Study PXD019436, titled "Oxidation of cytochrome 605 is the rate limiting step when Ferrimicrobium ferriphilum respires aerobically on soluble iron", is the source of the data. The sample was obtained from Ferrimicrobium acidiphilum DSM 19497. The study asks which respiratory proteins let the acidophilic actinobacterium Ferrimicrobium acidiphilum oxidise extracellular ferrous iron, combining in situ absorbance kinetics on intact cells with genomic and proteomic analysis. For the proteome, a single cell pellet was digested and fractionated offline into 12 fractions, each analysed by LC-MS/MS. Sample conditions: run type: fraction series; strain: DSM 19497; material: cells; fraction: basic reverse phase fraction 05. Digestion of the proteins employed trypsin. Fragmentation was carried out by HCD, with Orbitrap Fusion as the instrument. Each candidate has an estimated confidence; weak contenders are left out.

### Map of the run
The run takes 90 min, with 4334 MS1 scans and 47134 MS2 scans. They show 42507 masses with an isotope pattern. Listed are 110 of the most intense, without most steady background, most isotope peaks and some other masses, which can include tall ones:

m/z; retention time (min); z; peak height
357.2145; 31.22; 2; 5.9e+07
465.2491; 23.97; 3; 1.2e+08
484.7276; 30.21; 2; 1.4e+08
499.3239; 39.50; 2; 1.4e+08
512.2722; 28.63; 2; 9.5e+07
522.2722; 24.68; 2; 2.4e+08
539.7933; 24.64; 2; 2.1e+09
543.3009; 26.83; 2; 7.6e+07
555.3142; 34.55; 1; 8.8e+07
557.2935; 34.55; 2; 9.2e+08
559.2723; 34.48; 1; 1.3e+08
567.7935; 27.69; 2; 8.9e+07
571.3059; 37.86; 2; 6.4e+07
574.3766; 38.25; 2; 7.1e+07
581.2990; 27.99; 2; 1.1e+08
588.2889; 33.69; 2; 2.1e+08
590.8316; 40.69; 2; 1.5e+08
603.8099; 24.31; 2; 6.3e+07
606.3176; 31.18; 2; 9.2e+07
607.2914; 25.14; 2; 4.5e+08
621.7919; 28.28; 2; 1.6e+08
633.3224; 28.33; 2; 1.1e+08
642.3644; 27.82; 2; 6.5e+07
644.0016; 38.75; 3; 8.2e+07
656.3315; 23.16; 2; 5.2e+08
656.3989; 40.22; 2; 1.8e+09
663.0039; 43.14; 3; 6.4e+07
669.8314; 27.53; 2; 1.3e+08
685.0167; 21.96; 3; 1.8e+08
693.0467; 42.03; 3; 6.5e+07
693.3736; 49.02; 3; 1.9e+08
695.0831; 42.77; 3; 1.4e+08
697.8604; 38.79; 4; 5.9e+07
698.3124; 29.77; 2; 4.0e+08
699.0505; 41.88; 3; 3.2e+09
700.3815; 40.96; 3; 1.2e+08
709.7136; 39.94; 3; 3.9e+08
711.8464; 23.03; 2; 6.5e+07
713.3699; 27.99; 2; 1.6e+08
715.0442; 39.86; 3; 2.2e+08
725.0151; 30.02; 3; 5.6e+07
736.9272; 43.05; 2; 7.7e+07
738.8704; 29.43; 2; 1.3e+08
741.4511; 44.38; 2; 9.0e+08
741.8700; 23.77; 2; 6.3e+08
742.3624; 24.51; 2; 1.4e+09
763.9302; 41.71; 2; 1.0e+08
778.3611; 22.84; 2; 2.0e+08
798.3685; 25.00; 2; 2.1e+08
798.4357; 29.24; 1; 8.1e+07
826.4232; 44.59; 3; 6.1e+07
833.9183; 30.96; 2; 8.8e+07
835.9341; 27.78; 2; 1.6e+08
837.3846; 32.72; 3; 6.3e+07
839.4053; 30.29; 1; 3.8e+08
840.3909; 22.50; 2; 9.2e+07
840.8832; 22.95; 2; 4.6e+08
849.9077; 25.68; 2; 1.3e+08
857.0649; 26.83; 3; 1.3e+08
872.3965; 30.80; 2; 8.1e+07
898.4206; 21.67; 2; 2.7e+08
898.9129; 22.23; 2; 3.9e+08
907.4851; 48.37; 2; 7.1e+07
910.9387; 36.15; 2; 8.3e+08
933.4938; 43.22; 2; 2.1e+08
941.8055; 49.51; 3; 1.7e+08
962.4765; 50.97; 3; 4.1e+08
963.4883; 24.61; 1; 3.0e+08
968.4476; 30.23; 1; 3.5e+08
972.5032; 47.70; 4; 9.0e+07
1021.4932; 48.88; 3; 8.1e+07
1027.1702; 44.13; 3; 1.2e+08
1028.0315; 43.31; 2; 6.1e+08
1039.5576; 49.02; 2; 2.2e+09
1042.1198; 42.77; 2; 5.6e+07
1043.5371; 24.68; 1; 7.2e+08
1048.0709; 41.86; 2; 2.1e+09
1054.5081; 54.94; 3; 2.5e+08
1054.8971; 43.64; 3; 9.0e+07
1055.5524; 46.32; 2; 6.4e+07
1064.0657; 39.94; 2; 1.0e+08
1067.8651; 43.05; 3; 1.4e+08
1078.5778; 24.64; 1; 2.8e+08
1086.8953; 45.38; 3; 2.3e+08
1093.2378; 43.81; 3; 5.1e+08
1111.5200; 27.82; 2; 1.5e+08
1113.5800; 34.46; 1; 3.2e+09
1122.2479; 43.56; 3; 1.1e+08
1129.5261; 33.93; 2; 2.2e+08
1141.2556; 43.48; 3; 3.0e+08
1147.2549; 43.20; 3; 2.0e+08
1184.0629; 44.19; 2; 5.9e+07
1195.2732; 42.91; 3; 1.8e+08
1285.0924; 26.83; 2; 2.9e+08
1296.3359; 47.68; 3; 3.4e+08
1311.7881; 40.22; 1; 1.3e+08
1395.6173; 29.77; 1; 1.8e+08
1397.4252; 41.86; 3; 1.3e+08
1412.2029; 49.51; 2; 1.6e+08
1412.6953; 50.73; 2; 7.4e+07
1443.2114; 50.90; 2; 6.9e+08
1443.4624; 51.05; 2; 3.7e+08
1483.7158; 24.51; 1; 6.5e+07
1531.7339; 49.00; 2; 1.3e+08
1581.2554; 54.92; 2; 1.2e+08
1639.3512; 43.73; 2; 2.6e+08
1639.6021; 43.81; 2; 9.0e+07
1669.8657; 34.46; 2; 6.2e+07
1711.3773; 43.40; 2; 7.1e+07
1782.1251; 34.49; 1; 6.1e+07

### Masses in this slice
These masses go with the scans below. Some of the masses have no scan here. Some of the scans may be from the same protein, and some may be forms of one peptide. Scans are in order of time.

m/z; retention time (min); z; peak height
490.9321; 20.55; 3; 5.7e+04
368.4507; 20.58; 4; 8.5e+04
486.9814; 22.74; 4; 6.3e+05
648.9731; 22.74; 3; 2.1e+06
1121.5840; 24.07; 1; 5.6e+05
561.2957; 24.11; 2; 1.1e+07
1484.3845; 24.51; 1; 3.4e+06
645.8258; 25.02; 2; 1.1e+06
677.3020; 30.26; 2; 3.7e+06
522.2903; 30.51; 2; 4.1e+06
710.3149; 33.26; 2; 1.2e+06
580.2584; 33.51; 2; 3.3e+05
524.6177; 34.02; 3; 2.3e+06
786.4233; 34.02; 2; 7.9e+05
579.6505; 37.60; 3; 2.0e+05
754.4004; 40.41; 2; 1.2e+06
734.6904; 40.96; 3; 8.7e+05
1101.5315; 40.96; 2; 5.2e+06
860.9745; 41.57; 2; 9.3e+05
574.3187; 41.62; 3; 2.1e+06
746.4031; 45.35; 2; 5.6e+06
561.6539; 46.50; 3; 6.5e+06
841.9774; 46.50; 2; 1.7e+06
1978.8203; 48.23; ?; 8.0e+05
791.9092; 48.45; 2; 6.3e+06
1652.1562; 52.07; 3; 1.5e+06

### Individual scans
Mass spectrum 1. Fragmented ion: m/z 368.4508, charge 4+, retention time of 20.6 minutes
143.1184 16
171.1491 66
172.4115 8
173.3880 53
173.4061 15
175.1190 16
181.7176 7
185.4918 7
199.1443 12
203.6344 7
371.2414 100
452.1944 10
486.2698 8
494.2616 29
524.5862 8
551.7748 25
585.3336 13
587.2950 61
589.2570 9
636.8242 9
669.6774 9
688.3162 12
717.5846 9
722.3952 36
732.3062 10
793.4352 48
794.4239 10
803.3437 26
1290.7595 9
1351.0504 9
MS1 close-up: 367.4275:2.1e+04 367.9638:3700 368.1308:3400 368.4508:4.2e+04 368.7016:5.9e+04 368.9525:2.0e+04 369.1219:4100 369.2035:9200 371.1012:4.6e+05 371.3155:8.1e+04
Top candidate: VVVADGHAHVDPVR (99%)
Peak labels: [(171.1491, "a2"), (175.1190, "y1"), (199.1443, "b2"), (371.2414, "y3"), (486.2698, "y4"), (494.2616, "y9^2+"), (551.7748, "y10^2+"), (585.3336, "y5"), (587.2950, "y11^2+"), (636.8242, "y12^2+"), (722.3952, "y6"), (793.4352, "y7")]

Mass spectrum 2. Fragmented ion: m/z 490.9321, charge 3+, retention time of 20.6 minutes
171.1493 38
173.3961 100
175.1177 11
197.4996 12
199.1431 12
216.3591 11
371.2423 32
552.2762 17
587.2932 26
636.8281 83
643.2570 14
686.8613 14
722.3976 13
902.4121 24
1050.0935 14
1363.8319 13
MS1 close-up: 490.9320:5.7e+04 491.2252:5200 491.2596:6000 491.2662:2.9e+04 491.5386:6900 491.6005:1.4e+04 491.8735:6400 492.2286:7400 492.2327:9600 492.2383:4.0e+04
Same neutral mass as scan 1, in a different charge state and at about the same time. The peaks in common include scan 1's b2, y1, y3, y6, y11^2+ and y12^2+.
Top candidate: VVVADGHAHVDPVR (90%)
Peak labels: [(171.1493, "a2"), (175.1177, "y1"), (199.1431, "b2"), (371.2423, "y3"), (587.2932, "y11^2+"), (636.8281, "y12^2+"), (722.3976, "y6")]

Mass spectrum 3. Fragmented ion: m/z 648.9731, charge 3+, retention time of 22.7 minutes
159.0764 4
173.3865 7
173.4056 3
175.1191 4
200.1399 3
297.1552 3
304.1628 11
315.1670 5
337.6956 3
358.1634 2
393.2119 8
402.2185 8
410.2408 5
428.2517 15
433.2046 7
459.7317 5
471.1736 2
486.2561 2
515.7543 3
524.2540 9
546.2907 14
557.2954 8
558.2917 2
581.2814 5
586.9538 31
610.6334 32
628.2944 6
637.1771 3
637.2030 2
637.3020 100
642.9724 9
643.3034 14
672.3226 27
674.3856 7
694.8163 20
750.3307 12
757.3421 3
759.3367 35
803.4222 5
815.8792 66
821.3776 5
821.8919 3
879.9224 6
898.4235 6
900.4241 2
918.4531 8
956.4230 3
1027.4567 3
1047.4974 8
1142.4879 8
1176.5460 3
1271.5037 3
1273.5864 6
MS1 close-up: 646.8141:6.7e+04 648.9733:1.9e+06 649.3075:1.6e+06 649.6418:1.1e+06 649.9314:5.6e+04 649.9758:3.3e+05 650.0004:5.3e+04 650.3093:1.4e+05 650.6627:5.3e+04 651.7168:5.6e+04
Top candidate: DAKLEDPEEDEKIEER (99%)
Peak labels: [(159.0764, "a2"), (175.1191, "y1"), (200.1399, "int. AK"), (297.1552, "b3-H2O"), (304.1628, "y2"), (315.1670, "b3"), (337.6956, "y5^2+"), (358.1634, "int. LED"), (393.2119, "y6-H2O^2+"), (402.2185, "y6^2+"), (410.2408, "b4-H2O"), (428.2517, "b4"), (433.2046, "y3"), (459.7317, "y7^2+"), (471.1736, "int. EDPE"), (486.2561, "int. KLED"), (524.2540, "y8^2+"), (546.2907, "y4"), (557.2954, "b5"), (586.9538, "y14^3+"), (610.6334, "y15^3+"), (628.2944, "y10-H2O^2+"), (637.3020, "y10^2+"), (642.9724, "p-H2O^3+"), (643.3034, "p-NH3^3+"), (672.3226, "b6"), (674.3856, "y5"), (694.8163, "y11^2+"), (750.3307, "y12-H2O^2+"), (759.3367, "y12^2+"), (803.4222, "y6"), (815.8792, "y13^2+"), (821.3776, "b14^2+"), (879.9224, "y14^2+"), (898.4235, "b8"), (918.4531, "y7"), (1027.4567, "b9"), (1047.4974, "y8"), (1142.4879, "b10"), (1176.5460, "y9"), (1273.5864, "y10")]

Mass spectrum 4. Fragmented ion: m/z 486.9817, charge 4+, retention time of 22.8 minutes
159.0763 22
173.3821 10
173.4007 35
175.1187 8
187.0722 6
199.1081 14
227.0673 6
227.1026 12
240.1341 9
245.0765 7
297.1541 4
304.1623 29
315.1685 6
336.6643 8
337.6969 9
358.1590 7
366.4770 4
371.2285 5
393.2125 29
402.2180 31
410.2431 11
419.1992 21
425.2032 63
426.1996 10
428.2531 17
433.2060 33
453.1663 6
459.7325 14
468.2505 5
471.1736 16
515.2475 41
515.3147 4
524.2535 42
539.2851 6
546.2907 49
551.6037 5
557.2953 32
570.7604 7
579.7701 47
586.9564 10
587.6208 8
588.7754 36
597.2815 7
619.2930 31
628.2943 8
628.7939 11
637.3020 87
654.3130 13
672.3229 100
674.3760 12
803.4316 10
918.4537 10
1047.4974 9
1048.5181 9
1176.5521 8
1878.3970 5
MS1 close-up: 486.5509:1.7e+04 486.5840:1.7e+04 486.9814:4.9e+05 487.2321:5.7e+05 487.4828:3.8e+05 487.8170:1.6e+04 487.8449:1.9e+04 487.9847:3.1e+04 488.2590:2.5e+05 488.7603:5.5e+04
The same neutral mass as scan 3, at another charge and at about the same time. Recurring here: that scan's y6^2+, y7, y7^2+, y8, y8^2+, y9, y10^2+ and y14^3+.
Top candidate: DAKLEDPEEDEKIEER (99%)
Peak labels: [(159.0763, "a2"), (175.1187, "y1"), (187.0722, "b2"), (199.1081, "int. PE-CO"), (227.0673, "int. ED-H2O"), (227.1026, "int. PE"), (245.0765, "int. ED"), (297.1541, "b3-H2O"), (304.1623, "y2"), (315.1685, "b3"), (336.6643, "b6^2+"), (337.6969, "y5^2+"), (371.2285, "int. KLE"), (393.2125, "y6-H2O^2+"), (402.2180, "y6^2+"), (410.2431, "b4-H2O"), (425.2032, "y10^3+"), (428.2531, "b4"), (433.2060, "y3"), (459.7325, "y7^2+"), (471.1736, "int. EDPE"), (515.2475, "y8-H2O^2+"), (524.2535, "y8^2+"), (539.2851, "b5-H2O"), (546.2907, "y4"), (557.2953, "b5"), (579.7701, "y9-H2O^2+"), (586.9564, "y14^3+"), (588.7754, "y9^2+"), (628.2943, "y10-H2O^2+"), (628.7939, "y10-NH3^2+"), (637.3020, "y10^2+"), (654.3130, "b6-H2O"), (672.3229, "b6"), (803.4316, "y6"), (918.4537, "y7"), (1047.4974, "y8"), (1176.5521, "y9")]

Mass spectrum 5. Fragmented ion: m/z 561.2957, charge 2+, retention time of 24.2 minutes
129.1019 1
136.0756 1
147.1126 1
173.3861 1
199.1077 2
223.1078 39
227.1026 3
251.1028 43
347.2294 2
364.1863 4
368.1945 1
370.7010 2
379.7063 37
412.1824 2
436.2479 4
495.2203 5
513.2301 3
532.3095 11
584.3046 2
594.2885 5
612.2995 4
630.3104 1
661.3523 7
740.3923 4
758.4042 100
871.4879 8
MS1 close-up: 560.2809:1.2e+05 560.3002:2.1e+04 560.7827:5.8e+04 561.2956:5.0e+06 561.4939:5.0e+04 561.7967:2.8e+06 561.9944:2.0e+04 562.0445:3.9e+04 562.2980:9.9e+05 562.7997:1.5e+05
Top candidate: SYIPEGGATVK (99%)
Peak labels: [(129.1019, "y1-H2O"), (136.0756, "Imm-Y"), (147.1126, "y1"), (199.1077, "int. PE-CO"), (223.1078, "a2"), (227.1026, "int. PE"), (251.1028, "b2"), (347.2294, "y3"), (364.1863, "b3"), (370.7010, "y8-H2O^2+"), (379.7063, "y8^2+"), (412.1824, "int. PEGGA"), (436.2479, "y9^2+"), (513.2301, "int. PEGGAT"), (532.3095, "y6"), (661.3523, "y7"), (740.3923, "y8-H2O"), (758.4042, "y8"), (871.4879, "y9")]

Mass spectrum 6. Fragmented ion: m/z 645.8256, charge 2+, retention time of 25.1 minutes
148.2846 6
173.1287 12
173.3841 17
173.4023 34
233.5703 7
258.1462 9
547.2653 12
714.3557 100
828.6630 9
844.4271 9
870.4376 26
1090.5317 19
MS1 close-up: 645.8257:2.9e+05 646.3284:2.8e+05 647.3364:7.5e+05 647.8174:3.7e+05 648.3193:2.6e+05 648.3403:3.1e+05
Top candidate: SLGYGVPAENQR (90%)
Peak labels: [(173.1287, "a2"), (258.1462, "b3"), (714.3557, "y6"), (870.4376, "y8"), (1090.5317, "y10")]

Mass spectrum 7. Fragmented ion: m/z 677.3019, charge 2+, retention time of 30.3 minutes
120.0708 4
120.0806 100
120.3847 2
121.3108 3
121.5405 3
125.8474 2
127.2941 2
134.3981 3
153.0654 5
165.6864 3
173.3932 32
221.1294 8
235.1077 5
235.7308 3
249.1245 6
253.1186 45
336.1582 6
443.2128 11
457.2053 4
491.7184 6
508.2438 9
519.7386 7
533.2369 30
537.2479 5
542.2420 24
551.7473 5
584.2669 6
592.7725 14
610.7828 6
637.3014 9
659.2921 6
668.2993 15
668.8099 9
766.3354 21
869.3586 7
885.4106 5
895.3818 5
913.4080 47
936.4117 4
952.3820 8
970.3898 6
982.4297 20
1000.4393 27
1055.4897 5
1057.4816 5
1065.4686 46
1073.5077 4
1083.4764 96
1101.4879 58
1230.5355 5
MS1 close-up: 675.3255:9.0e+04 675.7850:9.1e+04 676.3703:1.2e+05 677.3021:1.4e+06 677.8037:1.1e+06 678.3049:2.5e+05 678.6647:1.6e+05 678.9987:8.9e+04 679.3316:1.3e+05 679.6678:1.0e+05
Top candidate: LGEAHEEFSTFS (99%)
Peak labels: [(120.0806, "Imm-F"), (221.1294, "int. TF-CO"), (235.1077, "y2-H2O"), (249.1245, "int. TF"), (253.1186, "y2"), (336.1582, "y3-H2O"), (457.2053, "b8^2+"), (491.7184, "b9-H2O^2+"), (508.2438, "b5"), (542.2420, "b10-H2O^2+"), (637.3014, "b6"), (668.2993, "p-H2O^2+"), (766.3354, "b7"), (885.4106, "a8"), (895.3818, "b8-H2O"), (913.4080, "b8"), (982.4297, "b9-H2O"), (1000.4393, "b9"), (1083.4764, "b10-H2O"), (1101.4879, "b10"), (1230.5355, "b11-H2O")]

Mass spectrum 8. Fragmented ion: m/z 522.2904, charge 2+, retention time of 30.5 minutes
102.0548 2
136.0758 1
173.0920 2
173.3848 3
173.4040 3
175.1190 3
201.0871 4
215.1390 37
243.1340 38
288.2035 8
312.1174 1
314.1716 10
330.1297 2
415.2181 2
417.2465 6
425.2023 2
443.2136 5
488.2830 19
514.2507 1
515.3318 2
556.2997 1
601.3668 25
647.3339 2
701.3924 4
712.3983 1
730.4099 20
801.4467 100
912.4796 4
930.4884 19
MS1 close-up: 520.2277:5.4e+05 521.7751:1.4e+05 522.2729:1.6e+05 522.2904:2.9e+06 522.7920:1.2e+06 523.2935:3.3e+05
Top candidate: LEAELAELR (99%)
Peak labels: [(102.0548, "Imm-E"), (173.0920, "int. EA-CO"), (175.1190, "y1"), (201.0871, "int. EA"), (215.1390, "a2"), (243.1340, "b2"), (288.2035, "y2"), (312.1174, "int. EAE-H2O"), (314.1716, "b3"), (330.1297, "int. EAE"), (415.2181, "a4"), (417.2465, "y3"), (425.2023, "b4-H2O"), (443.2136, "b4"), (488.2830, "y4"), (556.2997, "b5"), (601.3668, "y5"), (712.3983, "y6-H2O"), (730.4099, "y6"), (801.4467, "y7"), (912.4796, "y8-H2O"), (930.4884, "y8")]

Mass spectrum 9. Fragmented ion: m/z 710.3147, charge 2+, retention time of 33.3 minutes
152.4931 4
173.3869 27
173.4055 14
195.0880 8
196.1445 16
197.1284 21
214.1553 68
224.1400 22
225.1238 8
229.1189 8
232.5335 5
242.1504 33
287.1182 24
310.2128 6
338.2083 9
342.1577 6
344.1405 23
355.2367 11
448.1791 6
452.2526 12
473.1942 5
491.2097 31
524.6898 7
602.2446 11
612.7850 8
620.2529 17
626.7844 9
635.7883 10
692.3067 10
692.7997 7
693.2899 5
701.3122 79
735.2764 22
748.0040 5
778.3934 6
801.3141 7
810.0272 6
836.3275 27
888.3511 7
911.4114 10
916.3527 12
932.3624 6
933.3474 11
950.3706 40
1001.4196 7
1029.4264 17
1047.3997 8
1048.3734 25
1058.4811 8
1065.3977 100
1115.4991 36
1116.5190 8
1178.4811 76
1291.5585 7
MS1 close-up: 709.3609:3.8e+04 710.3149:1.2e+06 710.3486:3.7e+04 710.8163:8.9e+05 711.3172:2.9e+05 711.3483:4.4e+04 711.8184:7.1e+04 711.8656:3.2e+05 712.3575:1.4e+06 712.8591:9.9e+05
Top candidate: QLIDNTDEFGHM (99%)
Peak labels: [(195.0880, "int. GH"), (214.1553, "a2"), (224.1400, "b2-H2O"), (225.1238, "b2-NH3"), (229.1189, "int. ID"), (242.1504, "b2"), (287.1182, "y2"), (338.2083, "b3-NH3"), (342.1577, "int. FGH"), (344.1405, "y3"), (355.2367, "b3"), (452.2526, "b4-H2O"), (491.2097, "y4"), (524.6898, "y9-NH3^2+"), (602.2446, "y5-H2O"), (620.2529, "y5"), (626.7844, "b11-H2O^2+"), (635.7883, "b11^2+"), (701.3122, "p-H2O^2+"), (735.2764, "y6"), (836.3275, "y7"), (911.4114, "b8-H2O"), (932.3624, "y8-H2O"), (933.3474, "y8-NH3"), (950.3706, "y8"), (1047.3997, "y9-H2O"), (1048.3734, "y9-NH3"), (1058.4811, "b9-H2O"), (1065.3977, "y9"), (1115.4991, "b10-H2O"), (1178.4811, "y10"), (1291.5585, "y11")]

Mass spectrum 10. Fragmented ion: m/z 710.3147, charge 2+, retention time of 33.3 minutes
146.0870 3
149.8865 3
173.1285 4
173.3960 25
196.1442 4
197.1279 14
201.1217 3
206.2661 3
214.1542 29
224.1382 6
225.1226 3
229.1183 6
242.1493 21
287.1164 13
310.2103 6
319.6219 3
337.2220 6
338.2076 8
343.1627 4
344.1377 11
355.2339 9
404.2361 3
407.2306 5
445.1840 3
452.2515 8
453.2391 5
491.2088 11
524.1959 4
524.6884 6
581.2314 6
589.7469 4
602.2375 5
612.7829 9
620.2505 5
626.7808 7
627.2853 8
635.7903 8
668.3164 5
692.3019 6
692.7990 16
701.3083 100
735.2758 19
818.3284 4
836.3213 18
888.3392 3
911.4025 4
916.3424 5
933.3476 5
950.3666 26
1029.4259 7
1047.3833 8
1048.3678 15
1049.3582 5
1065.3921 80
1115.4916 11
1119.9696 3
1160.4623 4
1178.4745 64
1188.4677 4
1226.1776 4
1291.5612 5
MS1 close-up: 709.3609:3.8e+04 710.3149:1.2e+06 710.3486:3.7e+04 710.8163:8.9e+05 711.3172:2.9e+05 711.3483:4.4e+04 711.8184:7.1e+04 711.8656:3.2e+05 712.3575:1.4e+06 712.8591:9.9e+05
The same precursor as scan 9 and at about the same time. Shared peaks include scan 9's y4, y5, y6, y7, y8, y9, y10 and y11.
Top candidate: QLIDNTDEFGHM (99%)
Peak labels: [(201.1217, "int. ID-CO"), (214.1542, "a2"), (224.1382, "b2-H2O"), (225.1226, "b2-NH3"), (229.1183, "int. ID"), (242.1493, "b2"), (287.1164, "y2"), (337.2220, "b3-H2O"), (338.2076, "b3-NH3"), (343.1627, "int. IDN"), (344.1377, "y3"), (355.2339, "b3"), (452.2515, "b4-H2O"), (453.2391, "b4-NH3"), (491.2088, "y4"), (524.1959, "y9-H2O^2+"), (524.6884, "y9-NH3^2+"), (581.2314, "y10-NH3^2+"), (589.7469, "y10^2+"), (602.2375, "y5-H2O"), (620.2505, "y5"), (626.7808, "b11-H2O^2+"), (627.2853, "b11-H2O^2+ 13C"), (635.7903, "b11^2+"), (668.3164, "b6-NH3"), (701.3083, "p-H2O^2+"), (735.2758, "y6"), (836.3213, "y7"), (911.4025, "b8-H2O"), (933.3476, "y8-NH3"), (950.3666, "y8"), (1047.3833, "y9-H2O"), (1048.3678, "y9-NH3"), (1065.3921, "y9"), (1115.4916, "b10-H2O"), (1160.4623, "y10-H2O"), (1178.4745, "y10"), (1291.5612, "y11")]

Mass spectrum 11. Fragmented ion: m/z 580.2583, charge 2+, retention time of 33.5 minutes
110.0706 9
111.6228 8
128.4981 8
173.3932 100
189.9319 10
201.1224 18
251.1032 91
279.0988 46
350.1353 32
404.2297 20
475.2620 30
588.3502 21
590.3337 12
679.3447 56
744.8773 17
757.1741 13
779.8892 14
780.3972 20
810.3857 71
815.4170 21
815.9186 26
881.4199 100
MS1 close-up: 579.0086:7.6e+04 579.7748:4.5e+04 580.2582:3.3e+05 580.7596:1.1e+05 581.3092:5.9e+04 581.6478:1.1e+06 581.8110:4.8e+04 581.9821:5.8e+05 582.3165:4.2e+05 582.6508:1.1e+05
Top candidate: DYAMVQ[Deamidated]EFR (70%); alternatively something unlisted (30%)
Peak labels: [(251.1032, "a2"), (279.0988, "b2"), (350.1353, "b3"), (679.3447, "y5"), (810.3857, "y6"), (881.4199, "y7")]

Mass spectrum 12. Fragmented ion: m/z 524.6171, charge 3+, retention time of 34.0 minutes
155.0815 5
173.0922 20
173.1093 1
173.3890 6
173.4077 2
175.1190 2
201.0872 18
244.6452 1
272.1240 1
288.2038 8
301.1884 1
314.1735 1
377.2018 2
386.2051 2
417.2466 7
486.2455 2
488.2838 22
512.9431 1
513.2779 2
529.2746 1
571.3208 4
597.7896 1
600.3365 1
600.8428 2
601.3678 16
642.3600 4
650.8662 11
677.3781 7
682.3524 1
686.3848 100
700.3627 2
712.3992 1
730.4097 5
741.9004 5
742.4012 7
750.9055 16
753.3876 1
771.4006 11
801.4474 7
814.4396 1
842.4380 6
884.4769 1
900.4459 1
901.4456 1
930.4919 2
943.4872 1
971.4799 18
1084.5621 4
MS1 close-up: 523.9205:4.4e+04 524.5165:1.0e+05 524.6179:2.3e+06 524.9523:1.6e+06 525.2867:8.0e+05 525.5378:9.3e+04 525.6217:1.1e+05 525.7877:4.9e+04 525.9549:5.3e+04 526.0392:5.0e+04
Against scan 8, this peptide measures about 528.26 Da heavier. Recurring here: scan 8's y1, y2, y3, y4, y5, y6, y7 and y8. Shifted by that mass: that scan's b2 to 771.4006 (b7 here), b3 to 842.4380 (b8 here), b4 to 971.4799 (b9 here), b5 to 1084.5621 (b10 here).
Top candidate: AEATRLEAELAELR (99%)
Peak labels: [(173.0922, "a2"), (175.1190, "y1"), (201.0872, "b2"), (244.6452, "y4^2+"), (272.1240, "b3"), (288.2038, "y2"), (301.1884, "y5^2+"), (314.1735, "int. LEA"), (377.2018, "b7-H2O^2+"), (386.2051, "b7^2+"), (417.2466, "y3"), (486.2455, "b9^2+"), (488.2838, "y4"), (529.2746, "b5"), (600.3365, "y10^2+"), (600.8428, "y10^2+ 13C"), (601.3678, "y5"), (642.3600, "b6"), (650.8662, "y11^2+"), (677.3781, "y12-H2O^2+"), (686.3848, "y12^2+"), (712.3992, "y6-H2O"), (730.4097, "y6"), (741.9004, "y13-H2O^2+"), (742.4012, "y13-H2O^2+ 13C"), (750.9055, "y13^2+"), (753.3876, "b7-H2O"), (771.4006, "b7"), (801.4474, "y7"), (814.4396, "a8"), (842.4380, "b8"), (930.4919, "y8"), (943.4872, "a9"), (971.4799, "b9"), (1084.5621, "b10")]

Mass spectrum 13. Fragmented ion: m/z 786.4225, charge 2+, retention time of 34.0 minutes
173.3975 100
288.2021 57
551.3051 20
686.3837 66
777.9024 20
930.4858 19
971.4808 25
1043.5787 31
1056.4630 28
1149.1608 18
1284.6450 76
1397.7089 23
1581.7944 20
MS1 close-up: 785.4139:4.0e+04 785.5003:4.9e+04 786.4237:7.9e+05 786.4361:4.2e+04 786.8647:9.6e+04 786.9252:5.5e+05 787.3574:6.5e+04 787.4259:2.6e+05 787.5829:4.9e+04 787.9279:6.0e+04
Same neutral mass as scan 12, at another charge and at about the same time. Recurring here: scan 12's b9, y2, y8 and y12^2+.
Top candidate: AEATRLEAELAELR (90%)
Peak labels: [(288.2021, "y2"), (686.3837, "y12^2+"), (777.9024, "p-NH3^2+"), (930.4858, "y8"), (971.4808, "b9"), (1043.5787, "y9"), (1284.6450, "b12"), (1397.7089, "b13")]

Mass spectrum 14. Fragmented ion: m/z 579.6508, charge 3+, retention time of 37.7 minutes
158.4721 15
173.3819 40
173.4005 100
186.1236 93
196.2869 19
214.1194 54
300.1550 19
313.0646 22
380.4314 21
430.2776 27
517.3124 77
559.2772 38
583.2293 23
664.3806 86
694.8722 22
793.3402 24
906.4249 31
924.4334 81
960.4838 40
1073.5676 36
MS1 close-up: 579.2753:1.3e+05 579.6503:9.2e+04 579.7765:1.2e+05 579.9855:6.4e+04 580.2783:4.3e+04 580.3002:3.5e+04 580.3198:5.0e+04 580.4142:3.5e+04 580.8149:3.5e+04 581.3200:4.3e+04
Top candidate: TKVQM[Oxidation]IDQLFSAIAR (90%)
Peak labels: [(430.2776, "y4"), (517.3124, "y5"), (664.3806, "y6"), (960.4838, "b8"), (1073.5676, "b9")]

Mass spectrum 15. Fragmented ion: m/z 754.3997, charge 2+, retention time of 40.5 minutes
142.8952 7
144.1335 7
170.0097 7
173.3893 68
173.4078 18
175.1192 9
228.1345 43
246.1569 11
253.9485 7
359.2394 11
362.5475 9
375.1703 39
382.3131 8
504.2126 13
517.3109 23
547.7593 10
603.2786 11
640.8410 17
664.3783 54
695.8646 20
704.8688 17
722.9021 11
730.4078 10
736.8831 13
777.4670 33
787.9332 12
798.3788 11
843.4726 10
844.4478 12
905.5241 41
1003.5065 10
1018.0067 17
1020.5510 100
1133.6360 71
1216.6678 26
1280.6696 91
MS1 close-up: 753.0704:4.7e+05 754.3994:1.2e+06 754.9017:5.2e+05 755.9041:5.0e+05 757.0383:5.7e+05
Top candidate: VQM[Oxidation]IDQLFSAIAR (99%)
Peak labels: [(175.1192, "y1"), (228.1345, "b2"), (246.1569, "y2"), (359.2394, "y3"), (375.1703, "b3"), (504.2126, "int. QM[Oxidation]ID"), (517.3109, "y5"), (603.2786, "b5"), (640.8410, "y11^2+"), (664.3783, "y6"), (695.8646, "y12-H2O^2+"), (704.8688, "y12^2+"), (777.4670, "y7"), (905.5241, "y8"), (1020.5510, "y9"), (1133.6360, "y10"), (1216.6678, "y11-CH4SO"), (1280.6696, "y11")]

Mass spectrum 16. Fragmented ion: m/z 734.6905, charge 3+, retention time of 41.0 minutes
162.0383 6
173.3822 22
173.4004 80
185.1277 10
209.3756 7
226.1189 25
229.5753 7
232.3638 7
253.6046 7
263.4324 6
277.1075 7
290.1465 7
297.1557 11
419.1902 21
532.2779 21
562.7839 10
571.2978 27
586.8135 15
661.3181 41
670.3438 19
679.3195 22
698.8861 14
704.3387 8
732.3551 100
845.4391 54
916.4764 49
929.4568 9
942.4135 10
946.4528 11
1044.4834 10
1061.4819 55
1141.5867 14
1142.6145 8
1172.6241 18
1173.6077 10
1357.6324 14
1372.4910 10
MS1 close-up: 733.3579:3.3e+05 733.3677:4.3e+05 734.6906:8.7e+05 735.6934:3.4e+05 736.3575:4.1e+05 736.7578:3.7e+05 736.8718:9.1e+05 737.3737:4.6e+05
Top candidate: IALENEFEDPQALAELEDR (99%)
Peak labels: [(185.1277, "b2"), (226.1189, "int. PQ"), (290.1465, "y2"), (297.1557, "int. PQA"), (419.1902, "y3"), (532.2779, "y4"), (562.7839, "y10-NH3^2+"), (571.2978, "y10^2+"), (661.3181, "y5"), (670.3438, "b6"), (732.3551, "y6"), (845.4391, "y7"), (916.4764, "y8"), (946.4528, "b8"), (1061.4819, "b9"), (1141.5867, "y10"), (1357.6324, "b12")]

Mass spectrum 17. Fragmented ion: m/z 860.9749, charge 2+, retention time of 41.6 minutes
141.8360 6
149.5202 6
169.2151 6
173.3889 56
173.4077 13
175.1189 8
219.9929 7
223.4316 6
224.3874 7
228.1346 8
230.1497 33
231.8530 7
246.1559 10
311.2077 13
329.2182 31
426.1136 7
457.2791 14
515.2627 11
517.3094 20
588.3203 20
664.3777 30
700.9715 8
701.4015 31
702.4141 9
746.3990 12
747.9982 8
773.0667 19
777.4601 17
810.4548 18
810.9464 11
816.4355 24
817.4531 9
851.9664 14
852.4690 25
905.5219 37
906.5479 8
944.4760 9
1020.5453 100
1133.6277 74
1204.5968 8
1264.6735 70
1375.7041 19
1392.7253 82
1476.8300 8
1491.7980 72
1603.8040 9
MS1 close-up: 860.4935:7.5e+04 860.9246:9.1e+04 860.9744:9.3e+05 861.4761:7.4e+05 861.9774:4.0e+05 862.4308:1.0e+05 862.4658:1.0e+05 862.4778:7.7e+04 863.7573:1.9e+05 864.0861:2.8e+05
Compared with scan 14, this peptide measures about 16.00 Da lighter. Recurring here: that scan's y5 and y6. Shifted by that mass: that scan's b8 to 944.4760.
Top candidate: TKVQMIDQLFSAIAR (99%)
Peak labels: [(175.1189, "y1"), (228.1346, "int. VQ"), (230.1497, "b2"), (246.1559, "y2"), (311.2077, "b3-H2O"), (329.2182, "b3"), (457.2791, "b4"), (517.3094, "y5"), (588.3203, "b5"), (664.3777, "y6"), (701.4015, "b6"), (746.3990, "y13^2+"), (777.4601, "y7"), (810.4548, "y14^2+"), (816.4355, "b7"), (851.9664, "p-H2O^2+"), (852.4690, "p-NH3^2+"), (905.5219, "y8"), (944.4760, "b8"), (1020.5453, "y9"), (1133.6277, "y10"), (1264.6735, "y11"), (1375.7041, "y12-NH3"), (1392.7253, "y12"), (1491.7980, "y13")]

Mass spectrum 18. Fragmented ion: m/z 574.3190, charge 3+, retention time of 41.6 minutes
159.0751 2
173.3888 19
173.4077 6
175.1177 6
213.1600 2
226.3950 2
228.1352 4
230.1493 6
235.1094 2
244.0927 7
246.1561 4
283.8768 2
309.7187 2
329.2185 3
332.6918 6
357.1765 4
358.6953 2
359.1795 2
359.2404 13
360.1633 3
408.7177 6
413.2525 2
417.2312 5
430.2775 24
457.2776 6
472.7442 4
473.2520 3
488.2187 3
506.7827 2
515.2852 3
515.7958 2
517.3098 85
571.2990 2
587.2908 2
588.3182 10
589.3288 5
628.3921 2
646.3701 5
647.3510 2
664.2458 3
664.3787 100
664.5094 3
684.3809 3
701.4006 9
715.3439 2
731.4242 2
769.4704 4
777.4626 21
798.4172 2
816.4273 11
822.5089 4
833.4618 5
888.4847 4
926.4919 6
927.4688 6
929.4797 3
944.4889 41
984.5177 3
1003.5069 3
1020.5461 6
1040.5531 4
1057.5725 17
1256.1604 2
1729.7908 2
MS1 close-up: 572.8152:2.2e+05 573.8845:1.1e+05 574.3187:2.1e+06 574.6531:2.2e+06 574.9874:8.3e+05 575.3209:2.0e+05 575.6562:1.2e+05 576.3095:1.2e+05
The same neutral mass as scan 17, at another charge and at about the same time. The peaks in common include scan 17's b7, b8, y1, y2, y5, y6, y7 and y9.
Top candidate: TKVQMIDQLFSAIAR (99%)
Peak labels: [(159.0751, "int. SA"), (175.1177, "y1"), (228.1352, "int. VQ"), (230.1493, "b2"), (235.1094, "int. FS"), (244.0927, "int. DQ"), (246.1561, "y2"), (329.2185, "b3"), (332.6918, "y6^2+"), (357.1765, "int. IDQ"), (359.2404, "y3"), (408.7177, "b7^2+"), (413.2525, "y4-NH3"), (430.2775, "y4"), (457.2776, "b4"), (472.7442, "b8^2+"), (488.2187, "int. QMID"), (517.3098, "y5"), (588.3182, "b5"), (646.3701, "y6-H2O"), (647.3510, "y6-NH3"), (664.3787, "y6"), (684.3809, "b6-NH3"), (701.4006, "b6"), (777.4626, "y7"), (798.4172, "b7-H2O"), (816.4273, "b7"), (927.4688, "b8-NH3"), (944.4889, "b8"), (1020.5461, "y9"), (1040.5531, "b9-NH3"), (1057.5725, "b9")]

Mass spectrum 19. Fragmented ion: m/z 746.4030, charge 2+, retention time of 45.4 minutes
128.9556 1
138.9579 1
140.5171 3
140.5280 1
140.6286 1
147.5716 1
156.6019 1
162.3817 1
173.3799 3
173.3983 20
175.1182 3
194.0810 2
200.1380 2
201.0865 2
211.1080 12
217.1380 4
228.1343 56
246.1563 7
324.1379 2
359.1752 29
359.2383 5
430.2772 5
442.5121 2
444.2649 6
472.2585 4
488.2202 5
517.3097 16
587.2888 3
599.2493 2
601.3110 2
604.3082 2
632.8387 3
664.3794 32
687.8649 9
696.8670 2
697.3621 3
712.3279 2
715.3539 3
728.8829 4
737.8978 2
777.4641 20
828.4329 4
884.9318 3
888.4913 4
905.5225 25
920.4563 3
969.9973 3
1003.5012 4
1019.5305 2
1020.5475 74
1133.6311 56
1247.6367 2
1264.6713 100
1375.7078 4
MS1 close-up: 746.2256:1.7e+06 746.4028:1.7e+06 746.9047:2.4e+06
Compared with scan 15, this peptide measures about 15.99 Da lighter. Recurring here: scan 15's y2, y3, y5, y6, y7, y8, y9 and y10. Moved by the same mass, divided by the ion's charge: scan 15's b3 to 359.1752, b5 to 587.2888, y11 to 1264.6713, y11^2+ to 632.8387, y12^2+ to 696.8670.
Top candidate: VQMIDQLFSAIAR (99%)
Peak labels: [(175.1182, "y1"), (200.1380, "a2"), (211.1080, "b2-NH3"), (228.1343, "b2"), (246.1563, "y2"), (359.1752, "b3"), (359.2383, "y3"), (430.2772, "y4"), (444.2649, "a4"), (472.2585, "b4"), (488.2202, "int. QMID"), (517.3097, "y5"), (587.2888, "b5"), (632.8387, "y11^2+"), (664.3794, "y6"), (687.8649, "y12-H2O^2+"), (696.8670, "y12^2+"), (737.8978, "p-NH3^2+"), (777.4641, "y7"), (828.4329, "b7"), (888.4913, "y8-NH3"), (905.5225, "y8"), (1020.5475, "y9"), (1133.6311, "y10"), (1247.6367, "y11-NH3"), (1264.6713, "y11"), (1375.7078, "y12-NH3")]

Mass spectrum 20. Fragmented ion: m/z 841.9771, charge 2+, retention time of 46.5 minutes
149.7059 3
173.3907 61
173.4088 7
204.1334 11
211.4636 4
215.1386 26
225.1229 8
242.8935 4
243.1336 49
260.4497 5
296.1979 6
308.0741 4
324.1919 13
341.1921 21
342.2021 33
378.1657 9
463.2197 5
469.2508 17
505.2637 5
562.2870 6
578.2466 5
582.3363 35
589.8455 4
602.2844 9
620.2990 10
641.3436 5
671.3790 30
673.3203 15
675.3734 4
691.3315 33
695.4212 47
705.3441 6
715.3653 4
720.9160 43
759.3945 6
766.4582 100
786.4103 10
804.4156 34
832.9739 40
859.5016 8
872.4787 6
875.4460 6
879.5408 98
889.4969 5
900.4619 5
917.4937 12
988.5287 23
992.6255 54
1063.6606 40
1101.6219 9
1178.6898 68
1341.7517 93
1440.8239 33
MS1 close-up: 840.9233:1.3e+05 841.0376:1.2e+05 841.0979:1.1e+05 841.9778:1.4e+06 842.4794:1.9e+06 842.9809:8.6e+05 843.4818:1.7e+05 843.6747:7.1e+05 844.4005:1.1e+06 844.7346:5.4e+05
Top candidate: EIVYDALLAILQHGK (99%)
Peak labels: [(204.1334, "y2"), (215.1386, "a2"), (225.1229, "b2-H2O"), (243.1336, "b2"), (324.1919, "b3-H2O"), (341.1921, "y3"), (342.2021, "b3"), (378.1657, "int. VYD"), (463.2197, "int. YDAL"), (469.2508, "y4"), (505.2637, "b4"), (582.3363, "y5"), (589.8455, "y11^2+"), (602.2844, "b5-H2O"), (620.2990, "b5"), (671.3790, "y12^2+"), (673.3203, "b6-H2O"), (691.3315, "b6"), (695.4212, "y6"), (720.9160, "y13^2+"), (766.4582, "y7"), (786.4103, "b7-H2O"), (804.4156, "b7"), (832.9739, "p-H2O^2+"), (879.5408, "y8"), (889.4969, "a8"), (917.4937, "b8"), (988.5287, "b9"), (992.6255, "y9"), (1063.6606, "y10"), (1101.6219, "b10"), (1178.6898, "y11"), (1341.7517, "y12"), (1440.8239, "y13")]

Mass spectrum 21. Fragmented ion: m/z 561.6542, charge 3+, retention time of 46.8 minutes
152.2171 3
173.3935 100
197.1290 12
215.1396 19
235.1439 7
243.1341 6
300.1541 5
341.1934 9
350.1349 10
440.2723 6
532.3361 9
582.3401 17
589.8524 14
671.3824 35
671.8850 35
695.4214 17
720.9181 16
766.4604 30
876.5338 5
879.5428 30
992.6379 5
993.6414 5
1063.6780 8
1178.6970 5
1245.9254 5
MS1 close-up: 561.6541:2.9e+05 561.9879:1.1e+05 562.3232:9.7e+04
The same neutral mass as scan 20, at another charge and at about the same time. Shared peaks include scan 20's y7, y8, y9, y10, y11, y11^2+, y12^2+ and y13^2+.
Top candidate: EIVYDALLAILQHGK (99%)
Peak labels: [(215.1396, "a2"), (243.1341, "b2"), (300.1541, "int. DAL"), (341.1934, "y3"), (350.1349, "int. YDA"), (440.2723, "y8^2+"), (532.3361, "y10^2+"), (582.3401, "y5"), (589.8524, "y11^2+"), (671.3824, "y12^2+"), (671.8850, "y12^2+ 13C"), (695.4214, "y6"), (720.9181, "y13^2+"), (766.4604, "y7"), (879.5428, "y8"), (992.6379, "y9"), (993.6414, "y9 13C"), (1063.6780, "y10"), (1178.6970, "y11")]

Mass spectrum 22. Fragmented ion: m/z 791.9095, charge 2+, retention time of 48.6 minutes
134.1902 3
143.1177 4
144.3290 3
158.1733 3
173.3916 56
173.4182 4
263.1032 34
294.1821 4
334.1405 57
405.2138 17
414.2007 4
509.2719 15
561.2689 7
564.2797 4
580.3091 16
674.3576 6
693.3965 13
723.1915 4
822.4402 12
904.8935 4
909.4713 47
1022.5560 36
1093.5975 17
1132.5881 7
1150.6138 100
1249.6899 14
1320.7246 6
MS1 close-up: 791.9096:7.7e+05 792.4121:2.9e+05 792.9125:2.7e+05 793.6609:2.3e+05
Top candidate: FDAVGALSEIASQFK (99%)
Peak labels: [(263.1032, "b2"), (294.1821, "y2"), (334.1405, "b3"), (405.2138, "y3-NH3"), (509.2719, "y4"), (561.2689, "b6"), (580.3091, "y5"), (674.3576, "b7"), (693.3965, "y6"), (822.4402, "y7"), (909.4713, "y8"), (1022.5560, "y9"), (1093.5975, "y10"), (1150.6138, "y11"), (1249.6899, "y12"), (1320.7246, "y13")]

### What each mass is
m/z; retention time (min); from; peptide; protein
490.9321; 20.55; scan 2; VVVADGHAHVDPVR; pheA2
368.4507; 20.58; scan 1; VVVADGHAHVDPVR; pheA2
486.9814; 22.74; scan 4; DAKLEDPEEDEKIEER; recN
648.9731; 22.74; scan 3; DAKLEDPEEDEKIEER; recN
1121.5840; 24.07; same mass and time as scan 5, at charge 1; SYIPEGGATVK; Uncharacterized protein (A0A0D8FWN4)
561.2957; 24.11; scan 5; SYIPEGGATVK; Uncharacterized protein (A0A0D8FWN4)
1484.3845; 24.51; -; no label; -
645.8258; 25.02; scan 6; SLGYGVPAENQR; Uncharacterized protein (A0A0D8FWN4)
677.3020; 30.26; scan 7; LGEAHEEFSTFS; Uncharacterized protein (A0A0D8FWN4)
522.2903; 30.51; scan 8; LEAELAELR; recN
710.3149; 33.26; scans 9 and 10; QLIDNTDEFGHM; Uncharacterized protein (A0A0D8FWN4)
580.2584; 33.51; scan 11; DYAMVQ[Deamidated]EFR (uncertain); Uncharacterized protein (A0A0D8FWN4), if the peptide is right
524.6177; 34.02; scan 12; AEATRLEAELAELR; recN
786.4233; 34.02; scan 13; AEATRLEAELAELR; recN
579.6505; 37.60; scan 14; TKVQM[Oxidation]IDQLFSAIAR; Uncharacterized protein (A0A0D8FWN4)
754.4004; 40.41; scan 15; VQM[Oxidation]IDQLFSAIAR; Uncharacterized protein (A0A0D8FWN4)
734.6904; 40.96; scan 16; IALENEFEDPQALAELEDR; recN
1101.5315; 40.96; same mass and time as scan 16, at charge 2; IALENEFEDPQALAELEDR; recN
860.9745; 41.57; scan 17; TKVQMIDQLFSAIAR; Uncharacterized protein (A0A0D8FWN4)
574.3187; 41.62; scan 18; TKVQMIDQLFSAIAR; Uncharacterized protein (A0A0D8FWN4)
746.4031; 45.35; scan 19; VQMIDQLFSAIAR; Uncharacterized protein (A0A0D8FWN4)
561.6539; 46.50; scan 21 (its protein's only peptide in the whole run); EIVYDALLAILQHGK; Galactose-1-phosphate uridylyltransferase (A0A0D8FYY5) (rests on one peptide)
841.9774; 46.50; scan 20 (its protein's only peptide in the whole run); EIVYDALLAILQHGK; Galactose-1-phosphate uridylyltransferase (A0A0D8FYY5) (rests on one peptide)
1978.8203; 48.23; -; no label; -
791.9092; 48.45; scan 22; FDAVGALSEIASQFK; pheA2
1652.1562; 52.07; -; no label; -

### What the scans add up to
- Scans 1, 2 and 22: 2 peptides of Prephenate dehydratase (pheA2, A0A0D8FSG1). These scans cover residues 204-218 and 242-255 of its 304 residues.
- Scans 3, 4, 8, 12, 13 and 16: 4 peptides of DNA repair protein RecN (recN, A0A0D8FYB3). These scans cover residues 146-159, 181-196 and 261-279 of its 527 residues.
- Scans 5, 6, 7, 9, 10, 14, 15, 17, 18 and 19: 6 peptides of Uncharacterized protein (FEAC_07730, A0A0D8FWN4). These scans cover residues 18-28, 63-77, 95-106, 255-266 and 313-324 of its 331 residues. Scan 11 may belong here too.